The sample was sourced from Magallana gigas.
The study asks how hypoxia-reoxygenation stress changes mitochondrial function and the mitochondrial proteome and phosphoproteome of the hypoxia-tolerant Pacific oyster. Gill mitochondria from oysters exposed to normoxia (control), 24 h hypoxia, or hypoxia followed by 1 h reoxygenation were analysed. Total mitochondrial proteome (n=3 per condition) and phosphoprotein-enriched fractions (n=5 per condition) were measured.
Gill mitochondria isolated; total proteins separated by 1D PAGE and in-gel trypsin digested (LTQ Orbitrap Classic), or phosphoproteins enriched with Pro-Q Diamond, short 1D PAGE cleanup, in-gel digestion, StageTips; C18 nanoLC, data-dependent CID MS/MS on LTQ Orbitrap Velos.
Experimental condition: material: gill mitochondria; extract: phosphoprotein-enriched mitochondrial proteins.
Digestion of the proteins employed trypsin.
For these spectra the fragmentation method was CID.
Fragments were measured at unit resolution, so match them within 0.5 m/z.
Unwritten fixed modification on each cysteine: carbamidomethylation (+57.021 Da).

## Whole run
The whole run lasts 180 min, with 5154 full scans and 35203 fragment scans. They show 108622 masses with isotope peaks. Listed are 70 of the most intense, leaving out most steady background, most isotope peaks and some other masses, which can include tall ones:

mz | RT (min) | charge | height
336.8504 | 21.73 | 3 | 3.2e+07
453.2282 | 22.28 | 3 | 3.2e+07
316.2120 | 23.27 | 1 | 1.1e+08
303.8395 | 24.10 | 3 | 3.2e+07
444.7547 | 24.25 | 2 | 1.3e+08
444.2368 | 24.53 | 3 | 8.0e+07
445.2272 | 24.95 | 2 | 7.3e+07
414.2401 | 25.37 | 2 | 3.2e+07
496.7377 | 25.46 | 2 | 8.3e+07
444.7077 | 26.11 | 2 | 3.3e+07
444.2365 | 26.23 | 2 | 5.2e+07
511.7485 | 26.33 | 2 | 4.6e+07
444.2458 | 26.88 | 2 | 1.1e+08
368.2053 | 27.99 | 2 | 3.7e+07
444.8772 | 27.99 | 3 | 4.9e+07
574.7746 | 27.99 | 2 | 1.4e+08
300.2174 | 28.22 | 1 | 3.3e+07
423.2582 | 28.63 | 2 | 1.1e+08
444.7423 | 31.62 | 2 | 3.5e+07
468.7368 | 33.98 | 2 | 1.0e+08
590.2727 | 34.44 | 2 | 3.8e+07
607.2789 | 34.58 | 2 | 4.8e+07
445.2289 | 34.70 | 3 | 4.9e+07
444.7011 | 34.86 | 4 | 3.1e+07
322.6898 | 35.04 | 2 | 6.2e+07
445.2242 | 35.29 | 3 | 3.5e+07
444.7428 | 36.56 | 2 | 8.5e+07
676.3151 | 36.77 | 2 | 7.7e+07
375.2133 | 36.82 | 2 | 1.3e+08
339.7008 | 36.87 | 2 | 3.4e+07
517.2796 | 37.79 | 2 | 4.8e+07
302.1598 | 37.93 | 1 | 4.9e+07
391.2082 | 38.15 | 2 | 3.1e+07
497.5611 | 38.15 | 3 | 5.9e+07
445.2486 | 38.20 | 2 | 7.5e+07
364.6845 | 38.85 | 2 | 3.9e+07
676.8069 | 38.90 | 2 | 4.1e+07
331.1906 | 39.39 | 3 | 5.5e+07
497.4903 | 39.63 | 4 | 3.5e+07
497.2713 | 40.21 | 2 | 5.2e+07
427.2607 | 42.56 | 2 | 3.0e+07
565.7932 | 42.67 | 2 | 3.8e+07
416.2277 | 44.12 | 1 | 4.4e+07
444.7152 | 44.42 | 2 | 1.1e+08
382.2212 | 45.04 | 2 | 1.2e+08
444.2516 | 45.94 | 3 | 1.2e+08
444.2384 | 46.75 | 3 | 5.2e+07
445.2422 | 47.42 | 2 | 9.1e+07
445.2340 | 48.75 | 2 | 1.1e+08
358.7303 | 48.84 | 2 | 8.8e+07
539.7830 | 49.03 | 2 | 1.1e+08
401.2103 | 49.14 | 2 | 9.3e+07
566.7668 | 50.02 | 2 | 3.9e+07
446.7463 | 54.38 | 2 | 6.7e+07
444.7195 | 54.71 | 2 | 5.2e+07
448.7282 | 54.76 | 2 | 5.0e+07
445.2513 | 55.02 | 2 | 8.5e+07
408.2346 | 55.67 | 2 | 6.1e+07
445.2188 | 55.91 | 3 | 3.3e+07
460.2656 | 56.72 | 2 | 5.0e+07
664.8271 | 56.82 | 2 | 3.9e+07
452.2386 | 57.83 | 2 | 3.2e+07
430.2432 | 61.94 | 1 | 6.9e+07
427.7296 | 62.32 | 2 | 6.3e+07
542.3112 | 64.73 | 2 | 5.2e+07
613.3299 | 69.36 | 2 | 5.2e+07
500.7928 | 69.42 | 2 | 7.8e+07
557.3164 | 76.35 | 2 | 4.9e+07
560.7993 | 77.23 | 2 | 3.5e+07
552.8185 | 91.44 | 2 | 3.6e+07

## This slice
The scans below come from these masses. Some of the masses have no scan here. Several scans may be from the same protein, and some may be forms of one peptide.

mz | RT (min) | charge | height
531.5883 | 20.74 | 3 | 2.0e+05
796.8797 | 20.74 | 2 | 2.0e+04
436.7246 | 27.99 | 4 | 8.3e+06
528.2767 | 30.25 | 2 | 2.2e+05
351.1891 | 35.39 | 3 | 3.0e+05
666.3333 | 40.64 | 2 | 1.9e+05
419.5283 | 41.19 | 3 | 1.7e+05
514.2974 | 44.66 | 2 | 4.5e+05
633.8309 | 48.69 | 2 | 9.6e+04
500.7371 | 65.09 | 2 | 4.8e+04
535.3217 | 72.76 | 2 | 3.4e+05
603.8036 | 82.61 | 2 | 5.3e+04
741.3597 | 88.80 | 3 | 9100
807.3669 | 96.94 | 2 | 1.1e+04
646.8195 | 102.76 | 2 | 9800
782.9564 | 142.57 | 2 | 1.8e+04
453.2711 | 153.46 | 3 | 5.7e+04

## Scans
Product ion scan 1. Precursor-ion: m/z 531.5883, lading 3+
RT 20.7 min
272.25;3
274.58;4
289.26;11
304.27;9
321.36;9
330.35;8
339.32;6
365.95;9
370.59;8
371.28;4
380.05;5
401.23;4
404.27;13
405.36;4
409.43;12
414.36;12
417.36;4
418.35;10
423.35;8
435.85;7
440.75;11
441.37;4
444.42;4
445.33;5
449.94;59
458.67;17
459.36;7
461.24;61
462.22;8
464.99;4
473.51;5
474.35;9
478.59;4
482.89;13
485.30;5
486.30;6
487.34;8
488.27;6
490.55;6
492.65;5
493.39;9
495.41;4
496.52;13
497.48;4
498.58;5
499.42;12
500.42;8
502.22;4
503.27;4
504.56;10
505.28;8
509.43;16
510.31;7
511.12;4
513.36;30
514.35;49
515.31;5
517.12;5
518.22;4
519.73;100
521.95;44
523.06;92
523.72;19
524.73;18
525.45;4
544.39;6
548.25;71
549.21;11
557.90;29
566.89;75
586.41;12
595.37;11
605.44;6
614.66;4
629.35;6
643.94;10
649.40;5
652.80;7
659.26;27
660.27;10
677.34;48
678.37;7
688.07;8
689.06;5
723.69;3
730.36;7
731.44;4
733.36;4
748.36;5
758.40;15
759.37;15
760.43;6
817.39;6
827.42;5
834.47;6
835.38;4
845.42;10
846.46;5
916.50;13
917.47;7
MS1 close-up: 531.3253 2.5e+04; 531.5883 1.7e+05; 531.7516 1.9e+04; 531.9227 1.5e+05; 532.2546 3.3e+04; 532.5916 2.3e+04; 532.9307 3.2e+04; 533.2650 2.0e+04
Matched peaks:
- 289.26: y2
- 404.27: y3
- 405.36: y3 13C
- 414.36: b9-H2O++
- 418.35: y8++
- 423.35: b9++
- 449.94: b10-H2O++
- 458.67: b10++
- 461.24: y4
- 462.22: y4 13C
- 482.89: y9++
- 514.35: b11-H2O++
- 523.06: b11++
- 548.25: y5
- 549.21: y5 13C
- 557.90: b12-H2O++
- 566.89: b12++
- 586.41: b13-H2O++
- 595.37: b13++ or y12-H2O++
- 629.35: b7
- 643.94: b14-H2O++
- 659.26: y6-H2O
- 677.34: y6
- 678.37: y6 13C
- 748.36: y7
- 758.40: b8
- 845.42: b9
- 846.46: b9 13C
- 916.50: b10
- 917.47: b10 13C
Possible peptides:
  KGLSAATESAESGDNR - 0.99
From: C-Jun-amino-terminal kinase-interacting protein 4 (A0A8W8LCX3, Magallana gigas)

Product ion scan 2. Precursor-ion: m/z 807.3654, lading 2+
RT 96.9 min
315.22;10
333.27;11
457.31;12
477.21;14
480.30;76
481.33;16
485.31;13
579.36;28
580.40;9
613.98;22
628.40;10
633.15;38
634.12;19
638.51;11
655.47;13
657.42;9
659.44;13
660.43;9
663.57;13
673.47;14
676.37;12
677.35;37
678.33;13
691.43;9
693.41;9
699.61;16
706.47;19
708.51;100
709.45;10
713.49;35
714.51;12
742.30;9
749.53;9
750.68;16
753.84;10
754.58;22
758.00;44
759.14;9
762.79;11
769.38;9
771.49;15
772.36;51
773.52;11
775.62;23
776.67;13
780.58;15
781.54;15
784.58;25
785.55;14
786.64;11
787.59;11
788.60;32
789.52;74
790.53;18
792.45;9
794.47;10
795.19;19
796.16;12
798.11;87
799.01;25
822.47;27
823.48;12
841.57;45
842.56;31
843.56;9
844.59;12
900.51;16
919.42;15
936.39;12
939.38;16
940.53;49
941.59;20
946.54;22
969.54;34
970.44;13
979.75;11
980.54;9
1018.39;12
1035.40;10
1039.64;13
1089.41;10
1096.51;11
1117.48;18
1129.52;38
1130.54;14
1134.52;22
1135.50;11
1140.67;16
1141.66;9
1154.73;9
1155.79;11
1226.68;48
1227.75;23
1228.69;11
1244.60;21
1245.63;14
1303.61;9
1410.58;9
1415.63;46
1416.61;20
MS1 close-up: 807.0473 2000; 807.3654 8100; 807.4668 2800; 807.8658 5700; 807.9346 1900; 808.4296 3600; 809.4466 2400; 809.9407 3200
Matched peaks:
- 315.22: y3-H2O
- 333.27: y3
- 457.31: a5
- 480.30: y4
- 481.33: y4 13C
- 485.31: b5
- 579.36: y5
- 580.40: y5 13C
- 708.51: y6 or y12++
- 758.00: y13++
- 792.45: b7
- 798.11: precursor-H2O++
- 822.47: y7
- 823.48: y7 13C
- 969.54: y8
- 970.44: y8 13C
- 1035.40: b9
- 1117.48: b10-NH3
- 1129.52: y9
- 1130.54: y9 13C
- 1134.52: b10
- 1135.50: b10 13C
- 1244.60: y10
- 1245.63: y10 13C
- 1410.58: b12
- 1415.63: y12
- 1416.61: y12 13C
Possible peptides:
  VVGNDCFNEVFEGK - 0.99
From: Arf-GAP with SH3 domain, ANK repeat and PH domain-containing protein 2 (A0A8W8N7K9, Magallana gigas)

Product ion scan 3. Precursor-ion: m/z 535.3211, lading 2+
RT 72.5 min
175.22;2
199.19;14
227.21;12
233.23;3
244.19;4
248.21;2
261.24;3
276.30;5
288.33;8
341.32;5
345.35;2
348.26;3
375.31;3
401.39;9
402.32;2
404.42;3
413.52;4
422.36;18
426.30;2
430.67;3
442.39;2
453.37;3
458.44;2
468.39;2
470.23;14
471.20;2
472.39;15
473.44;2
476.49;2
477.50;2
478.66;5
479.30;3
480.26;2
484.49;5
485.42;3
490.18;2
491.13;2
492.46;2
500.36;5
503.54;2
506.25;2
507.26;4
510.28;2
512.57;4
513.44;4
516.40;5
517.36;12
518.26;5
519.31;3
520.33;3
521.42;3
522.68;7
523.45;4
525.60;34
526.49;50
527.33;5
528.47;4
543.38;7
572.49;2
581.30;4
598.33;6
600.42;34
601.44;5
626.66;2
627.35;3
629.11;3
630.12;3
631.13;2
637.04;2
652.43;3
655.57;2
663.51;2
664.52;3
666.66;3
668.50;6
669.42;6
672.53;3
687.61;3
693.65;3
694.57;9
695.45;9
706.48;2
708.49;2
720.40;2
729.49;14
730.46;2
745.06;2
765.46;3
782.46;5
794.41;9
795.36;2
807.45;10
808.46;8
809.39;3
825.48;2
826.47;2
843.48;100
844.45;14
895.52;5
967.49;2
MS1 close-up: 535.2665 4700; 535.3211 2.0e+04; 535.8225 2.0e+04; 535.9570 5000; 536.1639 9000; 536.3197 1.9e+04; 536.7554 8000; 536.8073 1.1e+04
Matched peaks:
- 175.22: y1
- 199.19: a2
- 227.21: b2
- 288.33: y2
- 341.32: b3
- 401.39: y3
- 402.32: y3 13C
- 422.36: y8++
- 442.39: a4
- 453.37: b4-NH3
- 470.23: b4
- 471.20: b4 13C
- 472.39: y4
- 473.44: y4 13C
- 510.28: b5-NH3
- 526.49: precursor-H2O++
- 543.38: y5
- 581.30: b6-NH3
- 598.33: b6
- 600.42: y6
- 601.44: y6 13C
- 652.43: b7-NH3
- 729.49: y7
- 730.46: y7 13C
- 765.46: b8-NH3
- 782.46: b8
- 825.48: y8-H2O
- 826.47: y8-NH3
- 843.48: y8
- 844.45: y8 13C
- 895.52: b9
Possible peptides:
  LINEGAALLR - 0.99
From: Serine/threonine-protein phosphatase (CGI_10026072, K1QLM3, Magallana gigas)

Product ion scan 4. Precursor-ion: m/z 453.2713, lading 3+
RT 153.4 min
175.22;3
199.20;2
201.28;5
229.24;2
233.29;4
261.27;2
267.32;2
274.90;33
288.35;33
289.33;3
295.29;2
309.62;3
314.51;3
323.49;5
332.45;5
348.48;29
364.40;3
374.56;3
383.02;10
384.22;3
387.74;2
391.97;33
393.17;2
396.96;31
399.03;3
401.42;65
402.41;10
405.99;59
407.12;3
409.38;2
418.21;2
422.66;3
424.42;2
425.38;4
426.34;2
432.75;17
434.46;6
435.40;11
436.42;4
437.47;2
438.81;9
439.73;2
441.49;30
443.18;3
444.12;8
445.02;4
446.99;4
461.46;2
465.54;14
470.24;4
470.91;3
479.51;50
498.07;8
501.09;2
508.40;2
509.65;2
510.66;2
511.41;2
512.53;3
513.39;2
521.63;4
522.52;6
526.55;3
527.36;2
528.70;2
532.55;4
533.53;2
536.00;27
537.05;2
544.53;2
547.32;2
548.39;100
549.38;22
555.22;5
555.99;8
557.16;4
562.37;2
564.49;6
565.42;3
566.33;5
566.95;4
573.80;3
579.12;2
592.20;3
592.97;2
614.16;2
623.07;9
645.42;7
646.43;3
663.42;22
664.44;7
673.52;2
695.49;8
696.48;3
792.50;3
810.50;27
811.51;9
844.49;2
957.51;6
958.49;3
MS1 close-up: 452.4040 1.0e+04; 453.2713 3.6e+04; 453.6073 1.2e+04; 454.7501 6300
Matched peaks:
- 175.22: y1
- 274.90: y4++
- 288.35: y2
- 348.48: y5++
- 396.96: b7-H2O++
- 401.42: y3
- 402.41: y3 13C
- 405.99: b7++
- 479.51: b8++
- 536.00: b9++
- 548.39: y4
- 549.38: y4 13C
- 562.37: b5
- 566.33: y9++
- 623.07: y10++
- 663.42: b6
- 664.44: b6 13C
- 695.49: y5
- 696.48: y5 13C
- 792.50: b7-H2O
- 810.50: b7
- 811.51: b7 13C
- 957.51: b8
- 958.49: b8 13C
Possible peptides:
  ILHPTTFFLLR - 0.99
From: Serine/threonine-protein phosphatase (CGI_10026072, K1QLM3, Magallana gigas)

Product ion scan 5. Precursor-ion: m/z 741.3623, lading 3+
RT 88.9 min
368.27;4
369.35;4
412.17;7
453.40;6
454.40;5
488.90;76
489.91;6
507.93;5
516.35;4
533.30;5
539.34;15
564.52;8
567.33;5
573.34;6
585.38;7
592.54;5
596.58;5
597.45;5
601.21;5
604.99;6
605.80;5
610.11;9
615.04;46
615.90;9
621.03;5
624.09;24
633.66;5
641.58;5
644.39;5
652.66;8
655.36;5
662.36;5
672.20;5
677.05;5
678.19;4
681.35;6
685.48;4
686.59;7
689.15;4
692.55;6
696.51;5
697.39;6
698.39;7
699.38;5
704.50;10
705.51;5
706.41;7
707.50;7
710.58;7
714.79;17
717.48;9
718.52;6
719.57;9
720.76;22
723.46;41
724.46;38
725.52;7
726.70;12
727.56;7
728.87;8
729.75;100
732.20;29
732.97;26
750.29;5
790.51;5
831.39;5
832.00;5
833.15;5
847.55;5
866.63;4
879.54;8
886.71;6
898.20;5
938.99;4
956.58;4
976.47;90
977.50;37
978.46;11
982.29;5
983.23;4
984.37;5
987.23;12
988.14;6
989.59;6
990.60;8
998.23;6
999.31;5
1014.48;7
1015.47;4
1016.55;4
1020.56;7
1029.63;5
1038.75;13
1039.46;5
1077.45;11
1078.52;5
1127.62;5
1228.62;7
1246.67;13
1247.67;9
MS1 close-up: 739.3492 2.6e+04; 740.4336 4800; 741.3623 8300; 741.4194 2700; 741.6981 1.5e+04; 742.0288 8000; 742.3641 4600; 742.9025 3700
Matched peaks:
- 488.90: y8++
- 539.34: y9++
- 615.04: b11-H2O++
- 624.09: b11++
- 662.36: b6
- 750.29: y6
- 790.51: b7
- 879.54: y7
- 976.47: y8
- 977.50: y8 13C
- 1077.45: y9
- 1078.52: y9 13C
- 1246.67: b11
- 1247.67: b11 13C
Possible peptides:
  EDTSQTKLELTPEEETMIK - 0.99
From: 10-formyltetrahydrofolate dehydrogenase (A0A8W8LWV5, Magallana gigas)

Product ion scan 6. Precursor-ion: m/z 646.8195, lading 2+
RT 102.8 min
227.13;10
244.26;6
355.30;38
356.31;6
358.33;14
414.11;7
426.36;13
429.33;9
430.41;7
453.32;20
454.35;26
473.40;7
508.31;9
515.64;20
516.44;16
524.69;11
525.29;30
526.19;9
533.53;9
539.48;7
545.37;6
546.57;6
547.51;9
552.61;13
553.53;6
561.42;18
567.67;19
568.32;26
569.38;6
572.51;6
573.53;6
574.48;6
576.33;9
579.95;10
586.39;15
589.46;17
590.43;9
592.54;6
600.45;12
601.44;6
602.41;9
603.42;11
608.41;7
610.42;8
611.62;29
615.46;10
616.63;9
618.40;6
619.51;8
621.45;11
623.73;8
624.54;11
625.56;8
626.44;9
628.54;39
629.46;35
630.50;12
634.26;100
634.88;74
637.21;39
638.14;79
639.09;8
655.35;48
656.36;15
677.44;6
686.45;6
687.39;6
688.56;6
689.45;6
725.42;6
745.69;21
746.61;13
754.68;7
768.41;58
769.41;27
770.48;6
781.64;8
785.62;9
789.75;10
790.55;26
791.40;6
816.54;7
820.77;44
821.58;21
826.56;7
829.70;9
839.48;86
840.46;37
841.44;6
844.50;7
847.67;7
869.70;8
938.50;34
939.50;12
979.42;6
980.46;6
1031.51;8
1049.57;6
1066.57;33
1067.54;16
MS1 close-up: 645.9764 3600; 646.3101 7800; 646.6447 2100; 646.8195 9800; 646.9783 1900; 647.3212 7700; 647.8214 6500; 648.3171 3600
Matched peaks:
- 227.13: b2
- 355.30: b3
- 356.31: b3 13C
- 426.36: a4
- 453.32: y3
- 454.35: b4
- 508.31: b5-NH3
- 525.29: b5
- 526.19: b5 13C
- 568.32: y4
- 569.38: y4 13C
- 610.42: a6
- 621.45: b6-NH3
- 638.14: precursor-H2O++
- 655.35: y5
- 656.36: y5 13C
- 725.42: b7
- 768.41: y6
- 769.41: y6 13C
- 839.48: y7
- 938.50: y8
- 939.50: y8 13C
- 1049.57: y9-NH3
- 1066.57: y9
- 1067.54: y9 13C
Possible peptides:
  PEQVALSDFMR - 0.99
From: Arf-GAP with SH3 domain, ANK repeat and PH domain-containing protein 2 (A0A8W8N7K9, Magallana gigas)

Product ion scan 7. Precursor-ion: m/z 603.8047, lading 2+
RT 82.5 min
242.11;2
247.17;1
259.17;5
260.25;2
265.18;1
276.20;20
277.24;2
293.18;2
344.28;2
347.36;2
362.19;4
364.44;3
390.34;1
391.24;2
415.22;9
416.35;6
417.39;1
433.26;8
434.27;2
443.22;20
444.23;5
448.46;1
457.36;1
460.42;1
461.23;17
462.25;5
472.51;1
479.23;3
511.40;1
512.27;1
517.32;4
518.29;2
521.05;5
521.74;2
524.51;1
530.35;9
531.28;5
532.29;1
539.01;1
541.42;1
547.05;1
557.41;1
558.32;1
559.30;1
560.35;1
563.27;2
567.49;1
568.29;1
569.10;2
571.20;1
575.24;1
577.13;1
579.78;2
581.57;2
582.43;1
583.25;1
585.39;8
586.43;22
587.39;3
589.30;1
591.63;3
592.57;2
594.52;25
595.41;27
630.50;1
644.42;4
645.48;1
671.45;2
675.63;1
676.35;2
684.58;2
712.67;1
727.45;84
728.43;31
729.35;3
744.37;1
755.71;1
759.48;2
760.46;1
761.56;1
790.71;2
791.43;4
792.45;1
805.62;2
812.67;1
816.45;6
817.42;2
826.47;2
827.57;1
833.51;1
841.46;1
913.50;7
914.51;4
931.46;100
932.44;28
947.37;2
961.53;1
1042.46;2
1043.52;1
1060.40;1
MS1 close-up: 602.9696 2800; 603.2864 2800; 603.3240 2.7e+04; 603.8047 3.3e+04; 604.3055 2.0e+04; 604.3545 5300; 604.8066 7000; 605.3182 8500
Matched peaks:
- 242.11: y2-H2O
- 259.17: b2-NH3
- 276.20: b2
- 530.35: y10++
- 563.27: b5
- 594.52: precursor-H2O++
- 644.42: y6
- 645.48: y6 13C
- 759.48: y7
- 760.46: y7 13C
- 791.43: b7
- 792.45: b7 13C
- 816.45: y8
- 817.42: y8 13C
- 913.50: y9-H2O
- 931.46: y9
- 932.44: y9 13C
Possible peptides:
  FQN[Deamidated]GDIDGVLK - 0.99
From: 10-formyltetrahydrofolate dehydrogenase (A0A8W8LWV5, Magallana gigas)

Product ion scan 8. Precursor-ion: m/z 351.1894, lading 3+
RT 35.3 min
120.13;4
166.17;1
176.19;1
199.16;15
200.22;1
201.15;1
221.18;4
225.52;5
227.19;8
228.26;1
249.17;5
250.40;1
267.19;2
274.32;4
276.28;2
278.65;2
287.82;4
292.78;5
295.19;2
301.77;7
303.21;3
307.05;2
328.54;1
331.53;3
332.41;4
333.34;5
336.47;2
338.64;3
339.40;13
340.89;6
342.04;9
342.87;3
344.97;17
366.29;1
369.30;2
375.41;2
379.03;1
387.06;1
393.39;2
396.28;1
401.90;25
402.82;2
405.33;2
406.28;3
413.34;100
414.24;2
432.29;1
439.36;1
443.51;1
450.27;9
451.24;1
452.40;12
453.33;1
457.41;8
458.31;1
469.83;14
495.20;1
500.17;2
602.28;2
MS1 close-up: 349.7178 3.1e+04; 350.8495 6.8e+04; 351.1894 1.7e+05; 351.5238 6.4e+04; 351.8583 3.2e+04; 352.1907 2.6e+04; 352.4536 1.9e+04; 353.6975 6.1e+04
Matched peaks:
- 199.16: a2
- 227.19: b2
- 274.32: y4++
- 413.34: y6++
- 469.83: y7++
Possible peptides:
  LIYDTDRR - 0.50
From: Arf-GAP with coiled-coil, ANK repeat and PH domain-containing protein 2 (A0A8W8K8Y1, Magallana gigas), if the peptide is right

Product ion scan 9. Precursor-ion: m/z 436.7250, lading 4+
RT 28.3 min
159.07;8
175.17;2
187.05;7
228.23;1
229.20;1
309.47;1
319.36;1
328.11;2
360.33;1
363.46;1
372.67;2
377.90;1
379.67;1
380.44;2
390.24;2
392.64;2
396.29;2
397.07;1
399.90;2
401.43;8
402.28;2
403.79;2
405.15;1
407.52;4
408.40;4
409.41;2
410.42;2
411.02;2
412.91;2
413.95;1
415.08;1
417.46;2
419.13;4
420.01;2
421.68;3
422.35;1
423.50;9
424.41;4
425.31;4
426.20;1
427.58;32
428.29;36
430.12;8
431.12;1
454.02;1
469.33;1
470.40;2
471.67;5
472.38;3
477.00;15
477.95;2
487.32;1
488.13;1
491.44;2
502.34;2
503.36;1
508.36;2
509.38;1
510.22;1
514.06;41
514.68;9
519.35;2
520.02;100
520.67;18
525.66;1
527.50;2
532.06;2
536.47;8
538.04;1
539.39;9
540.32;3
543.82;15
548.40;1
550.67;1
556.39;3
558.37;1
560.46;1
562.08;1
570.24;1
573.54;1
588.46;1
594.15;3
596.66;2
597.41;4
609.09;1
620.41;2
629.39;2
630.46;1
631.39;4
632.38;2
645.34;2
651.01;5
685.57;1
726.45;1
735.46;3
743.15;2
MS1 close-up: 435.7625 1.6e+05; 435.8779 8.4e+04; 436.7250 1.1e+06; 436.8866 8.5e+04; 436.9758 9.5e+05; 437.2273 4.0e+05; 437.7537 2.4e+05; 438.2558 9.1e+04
Matched peaks: -
Possible peptides: not identified

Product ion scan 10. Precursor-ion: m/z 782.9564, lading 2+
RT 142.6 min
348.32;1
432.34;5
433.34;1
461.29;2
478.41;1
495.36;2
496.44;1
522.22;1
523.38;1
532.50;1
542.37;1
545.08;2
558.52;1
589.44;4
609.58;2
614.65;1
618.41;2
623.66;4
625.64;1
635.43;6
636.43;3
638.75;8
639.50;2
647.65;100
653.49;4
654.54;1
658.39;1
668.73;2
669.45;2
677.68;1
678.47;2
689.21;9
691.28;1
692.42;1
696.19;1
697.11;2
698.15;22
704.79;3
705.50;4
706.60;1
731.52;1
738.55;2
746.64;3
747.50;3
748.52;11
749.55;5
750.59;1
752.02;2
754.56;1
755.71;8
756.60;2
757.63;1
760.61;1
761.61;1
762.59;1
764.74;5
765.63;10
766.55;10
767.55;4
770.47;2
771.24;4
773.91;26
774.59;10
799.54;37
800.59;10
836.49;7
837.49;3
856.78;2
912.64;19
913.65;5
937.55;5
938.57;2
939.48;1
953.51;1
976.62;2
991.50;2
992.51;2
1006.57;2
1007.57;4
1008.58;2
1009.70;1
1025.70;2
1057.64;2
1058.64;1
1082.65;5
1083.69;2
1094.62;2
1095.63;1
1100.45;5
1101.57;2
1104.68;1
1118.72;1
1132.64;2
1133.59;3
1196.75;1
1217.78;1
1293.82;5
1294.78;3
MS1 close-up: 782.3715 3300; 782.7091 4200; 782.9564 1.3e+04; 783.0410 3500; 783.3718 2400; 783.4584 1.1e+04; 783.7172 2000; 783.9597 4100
Matched peaks:
- 589.44: y7
- 635.43: b7-H2O
- 647.65: y14++
- 653.49: b7
- 654.54: b7 13C
- 689.21: y15-H2O++
- 698.15: y15++
- 748.52: b8-H2O
- 766.55: b8
- 767.55: b8 13C
- 773.91: precursor-H2O++
- 799.54: y9
- 800.59: y9 13C
- 912.64: y10
- 913.65: y10 13C
- 976.62: b10
- 1082.65: y12
- 1083.69: y12 13C
- 1293.82: y14
- 1294.78: y14 13C
Possible peptides:
  GLTPNGLLPLGALSGGK - 0.99
From: Serine/threonine-protein phosphatase (CGI_10026072, K1QLM3, Magallana gigas)

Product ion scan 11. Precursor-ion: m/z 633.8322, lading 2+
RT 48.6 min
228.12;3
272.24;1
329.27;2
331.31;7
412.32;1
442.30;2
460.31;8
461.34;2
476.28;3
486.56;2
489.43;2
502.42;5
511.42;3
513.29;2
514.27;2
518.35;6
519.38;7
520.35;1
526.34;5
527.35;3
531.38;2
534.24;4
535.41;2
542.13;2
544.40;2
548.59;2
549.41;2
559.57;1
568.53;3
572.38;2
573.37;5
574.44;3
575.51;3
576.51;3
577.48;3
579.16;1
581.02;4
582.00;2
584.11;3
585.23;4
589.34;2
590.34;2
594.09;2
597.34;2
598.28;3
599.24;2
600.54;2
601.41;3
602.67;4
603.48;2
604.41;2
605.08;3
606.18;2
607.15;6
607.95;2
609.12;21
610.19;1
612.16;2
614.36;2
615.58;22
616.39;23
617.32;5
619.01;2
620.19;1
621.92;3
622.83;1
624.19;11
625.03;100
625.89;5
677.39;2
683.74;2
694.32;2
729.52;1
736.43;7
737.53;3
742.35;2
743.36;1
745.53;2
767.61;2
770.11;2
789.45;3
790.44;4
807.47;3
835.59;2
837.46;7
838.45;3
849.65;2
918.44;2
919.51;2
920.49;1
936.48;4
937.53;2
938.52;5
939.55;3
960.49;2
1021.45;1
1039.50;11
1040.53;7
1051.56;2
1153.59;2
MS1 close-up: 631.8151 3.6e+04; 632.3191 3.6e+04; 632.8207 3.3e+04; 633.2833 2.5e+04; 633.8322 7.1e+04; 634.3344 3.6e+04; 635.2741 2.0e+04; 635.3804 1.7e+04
Matched peaks:
- 228.12: b2
- 329.27: b3
- 331.31: y3
- 460.31: y4
- 461.34: y4 13C
- 513.29: b5-H2O
- 531.38: b5
- 573.37: y5
- 625.03: precursor-H2O++
- 694.32: b6
- 736.43: y6
- 737.53: y6 13C
- 789.45: b7-H2O
- 790.44: b7-NH3
- 807.47: b7
- 837.46: y7
- 838.45: y7 13C
- 919.51: b8-NH3
- 936.48: b8
- 937.53: b8 13C
- 938.52: y8
- 939.55: y8 13C
- 1039.50: y9
- 1040.53: y9 13C
Possible peptides:
  INTTTYIEPSK - 0.99
From: Protein phosphatase 1 regulatory subunit 36 (A0A8W8I056, Magallana gigas)

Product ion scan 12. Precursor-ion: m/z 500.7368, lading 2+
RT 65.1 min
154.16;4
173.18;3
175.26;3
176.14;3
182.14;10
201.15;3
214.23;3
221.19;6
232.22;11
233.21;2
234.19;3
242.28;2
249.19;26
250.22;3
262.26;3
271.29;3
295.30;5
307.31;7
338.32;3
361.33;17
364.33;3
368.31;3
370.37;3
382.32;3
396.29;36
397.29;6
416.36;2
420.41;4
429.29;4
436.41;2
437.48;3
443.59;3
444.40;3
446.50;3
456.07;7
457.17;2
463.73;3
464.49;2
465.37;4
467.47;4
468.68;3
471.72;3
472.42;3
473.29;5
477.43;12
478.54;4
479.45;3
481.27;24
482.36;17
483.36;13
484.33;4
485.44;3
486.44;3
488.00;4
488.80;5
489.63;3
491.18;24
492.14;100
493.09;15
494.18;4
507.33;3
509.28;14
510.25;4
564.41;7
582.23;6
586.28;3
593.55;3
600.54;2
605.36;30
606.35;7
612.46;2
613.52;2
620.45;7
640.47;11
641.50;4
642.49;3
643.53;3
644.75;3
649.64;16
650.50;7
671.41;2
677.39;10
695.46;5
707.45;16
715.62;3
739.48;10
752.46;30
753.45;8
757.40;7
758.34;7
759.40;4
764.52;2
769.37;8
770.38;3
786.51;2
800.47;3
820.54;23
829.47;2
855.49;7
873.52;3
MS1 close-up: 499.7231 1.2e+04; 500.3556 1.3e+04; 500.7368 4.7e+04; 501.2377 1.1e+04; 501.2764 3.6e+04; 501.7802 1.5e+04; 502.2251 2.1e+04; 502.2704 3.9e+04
Matched peaks:
- 175.26: y1
- 214.23: y2-H2O
- 221.19: a2
- 232.22: y2
- 249.19: b2
- 361.33: y3
- 396.29: b3
- 397.29: b3 13C
- 492.14: precursor-H2O++
- 509.28: b4
- 510.25: b4 13C
- 605.36: y5
- 606.35: y5 13C
- 640.47: b5
- 641.50: b5 13C
- 752.46: y6
- 753.45: y6 13C
- 769.37: b6
- 770.38: b6 13C
Possible peptides:
  [Gln->pyro-Glu]-QHFIMEGR - 0.99
From: Serine/threonine-protein phosphatase (CGI_10026072, K1QLM3, Magallana gigas)

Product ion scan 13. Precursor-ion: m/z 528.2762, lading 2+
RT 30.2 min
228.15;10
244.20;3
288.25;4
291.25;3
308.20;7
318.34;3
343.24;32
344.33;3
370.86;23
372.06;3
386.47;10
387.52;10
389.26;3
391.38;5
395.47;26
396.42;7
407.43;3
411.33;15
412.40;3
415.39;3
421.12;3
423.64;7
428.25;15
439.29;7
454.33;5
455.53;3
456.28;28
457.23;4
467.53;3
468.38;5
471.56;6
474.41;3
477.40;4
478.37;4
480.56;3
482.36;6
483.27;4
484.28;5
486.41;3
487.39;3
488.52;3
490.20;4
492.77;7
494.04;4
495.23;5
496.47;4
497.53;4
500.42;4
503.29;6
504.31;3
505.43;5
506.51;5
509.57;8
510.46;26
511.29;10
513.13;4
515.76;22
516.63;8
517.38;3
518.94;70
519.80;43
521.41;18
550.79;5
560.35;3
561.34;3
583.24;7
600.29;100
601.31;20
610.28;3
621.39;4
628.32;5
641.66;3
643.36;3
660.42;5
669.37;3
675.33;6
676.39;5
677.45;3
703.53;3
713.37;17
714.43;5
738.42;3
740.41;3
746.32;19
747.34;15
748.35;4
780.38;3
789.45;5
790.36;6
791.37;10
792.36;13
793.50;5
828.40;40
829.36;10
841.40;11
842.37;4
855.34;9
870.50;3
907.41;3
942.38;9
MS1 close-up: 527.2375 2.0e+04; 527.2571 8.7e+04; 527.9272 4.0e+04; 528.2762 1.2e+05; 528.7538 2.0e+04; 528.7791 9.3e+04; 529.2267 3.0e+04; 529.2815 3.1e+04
Matched peaks:
- 228.15: b2
- 343.24: b3
- 389.26: y4
- 428.25: a4
- 439.29: b4-NH3
- 456.28: b4
- 457.23: b4 13C
- 503.29: y5
- 518.94: precursor-H2O++
- 583.24: y6-NH3
- 600.29: y6
- 601.31: y6 13C
- 713.37: y7
- 714.43: y7 13C
- 738.42: b7
- 828.40: y8
- 829.36: y8 13C
- 942.38: y9
Possible peptides:
  INDLPNAGNK - 0.99
From: Mitochondrial ATP synthase regulatory component factor B (A0A8W8IC80, Magallana gigas)

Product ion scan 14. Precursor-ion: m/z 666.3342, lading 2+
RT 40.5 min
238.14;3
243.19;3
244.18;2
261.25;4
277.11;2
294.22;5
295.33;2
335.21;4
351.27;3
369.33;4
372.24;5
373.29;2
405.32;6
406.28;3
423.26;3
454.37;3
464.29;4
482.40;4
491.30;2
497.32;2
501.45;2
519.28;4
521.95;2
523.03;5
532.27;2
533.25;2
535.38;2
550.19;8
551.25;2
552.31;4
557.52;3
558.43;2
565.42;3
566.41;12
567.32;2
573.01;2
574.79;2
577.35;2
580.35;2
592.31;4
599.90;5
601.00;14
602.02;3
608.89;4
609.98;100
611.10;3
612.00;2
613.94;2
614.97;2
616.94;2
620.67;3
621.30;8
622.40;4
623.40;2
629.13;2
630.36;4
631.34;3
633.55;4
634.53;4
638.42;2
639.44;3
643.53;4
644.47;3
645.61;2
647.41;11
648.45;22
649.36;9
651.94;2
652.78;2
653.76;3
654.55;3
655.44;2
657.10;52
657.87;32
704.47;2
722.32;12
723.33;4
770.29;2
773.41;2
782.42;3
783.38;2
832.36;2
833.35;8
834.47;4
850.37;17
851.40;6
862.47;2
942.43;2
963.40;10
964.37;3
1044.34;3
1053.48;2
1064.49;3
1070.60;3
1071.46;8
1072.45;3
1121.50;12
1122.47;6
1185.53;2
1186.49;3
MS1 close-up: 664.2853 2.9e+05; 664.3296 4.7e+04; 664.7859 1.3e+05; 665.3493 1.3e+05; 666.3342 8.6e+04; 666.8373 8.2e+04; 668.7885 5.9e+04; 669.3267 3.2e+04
Matched peaks: -
Possible peptides: unidentified

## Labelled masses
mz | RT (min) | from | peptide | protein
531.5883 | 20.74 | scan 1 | KGLSAATESAESGDNR | C-Jun-amino-terminal kinase-interacting protein 4 (A0A8W8LCX3)
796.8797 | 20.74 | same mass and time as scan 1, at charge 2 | KGLSAATESAESGDNR | C-Jun-amino-terminal kinase-interacting protein 4 (A0A8W8LCX3)
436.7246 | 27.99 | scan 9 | unlabelled | -
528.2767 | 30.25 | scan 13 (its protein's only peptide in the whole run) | INDLPNAGNK | Mitochondrial ATP synthase regulatory component factor B (A0A8W8IC80) (rests on one peptide)
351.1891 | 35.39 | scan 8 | LIYDTDRR (only a guess) | Arf-GAP with coiled-coil, ANK repeat and PH domain-containing protein 2 (A0A8W8K8Y1), if the peptide is right
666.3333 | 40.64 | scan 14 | unlabelled | -
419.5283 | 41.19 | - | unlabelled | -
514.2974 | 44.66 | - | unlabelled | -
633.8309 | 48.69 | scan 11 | INTTTYIEPSK | Protein phosphatase 1 regulatory subunit 36 (A0A8W8I056)
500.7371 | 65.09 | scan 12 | [Gln->pyro-Glu]-QHFIMEGR | Serine/threonine-protein phosphatase (K1QLM3)
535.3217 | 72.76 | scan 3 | LINEGAALLR | Serine/threonine-protein phosphatase (K1QLM3)
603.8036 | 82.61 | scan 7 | FQN[Deamidated]GDIDGVLK | 10-formyltetrahydrofolate dehydrogenase (A0A8W8LWV5)
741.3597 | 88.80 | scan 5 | EDTSQTKLELTPEEETMIK | 10-formyltetrahydrofolate dehydrogenase (A0A8W8LWV5)
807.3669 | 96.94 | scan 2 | VVGNDCFNEVFEGK | Arf-GAP with SH3 domain, ANK repeat and PH domain-containing protein 2 (A0A8W8N7K9)
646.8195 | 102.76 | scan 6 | PEQVALSDFMR | Arf-GAP with SH3 domain, ANK repeat and PH domain-containing protein 2 (A0A8W8N7K9)
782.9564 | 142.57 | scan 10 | GLTPNGLLPLGALSGGK | Serine/threonine-protein phosphatase (K1QLM3)
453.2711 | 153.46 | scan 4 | ILHPTTFFLLR | Serine/threonine-protein phosphatase (K1QLM3)

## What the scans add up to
- Scans 2 and 6: 2 peptides of Arf-GAP with SH3 domain, ANK repeat and PH domain-containing protein 2 (A0A8W8N7K9, Magallana gigas). These scans cover residues 2-12 and 508-521 of its 1019 residues.
- Scans 3, 4, 10 and 12: 4 peptides of Serine/threonine-protein phosphatase (CGI_10026072, K1QLM3, Magallana gigas). These scans cover residues 45-52, 61-70, 135-145 and 479-495 of its 539 residues.
- Scans 5 and 7: 2 peptides of 10-formyltetrahydrofolate dehydrogenase (A0A8W8LWV5, Magallana gigas). These scans cover residues 307-325 and 813-823 of its 904 residues.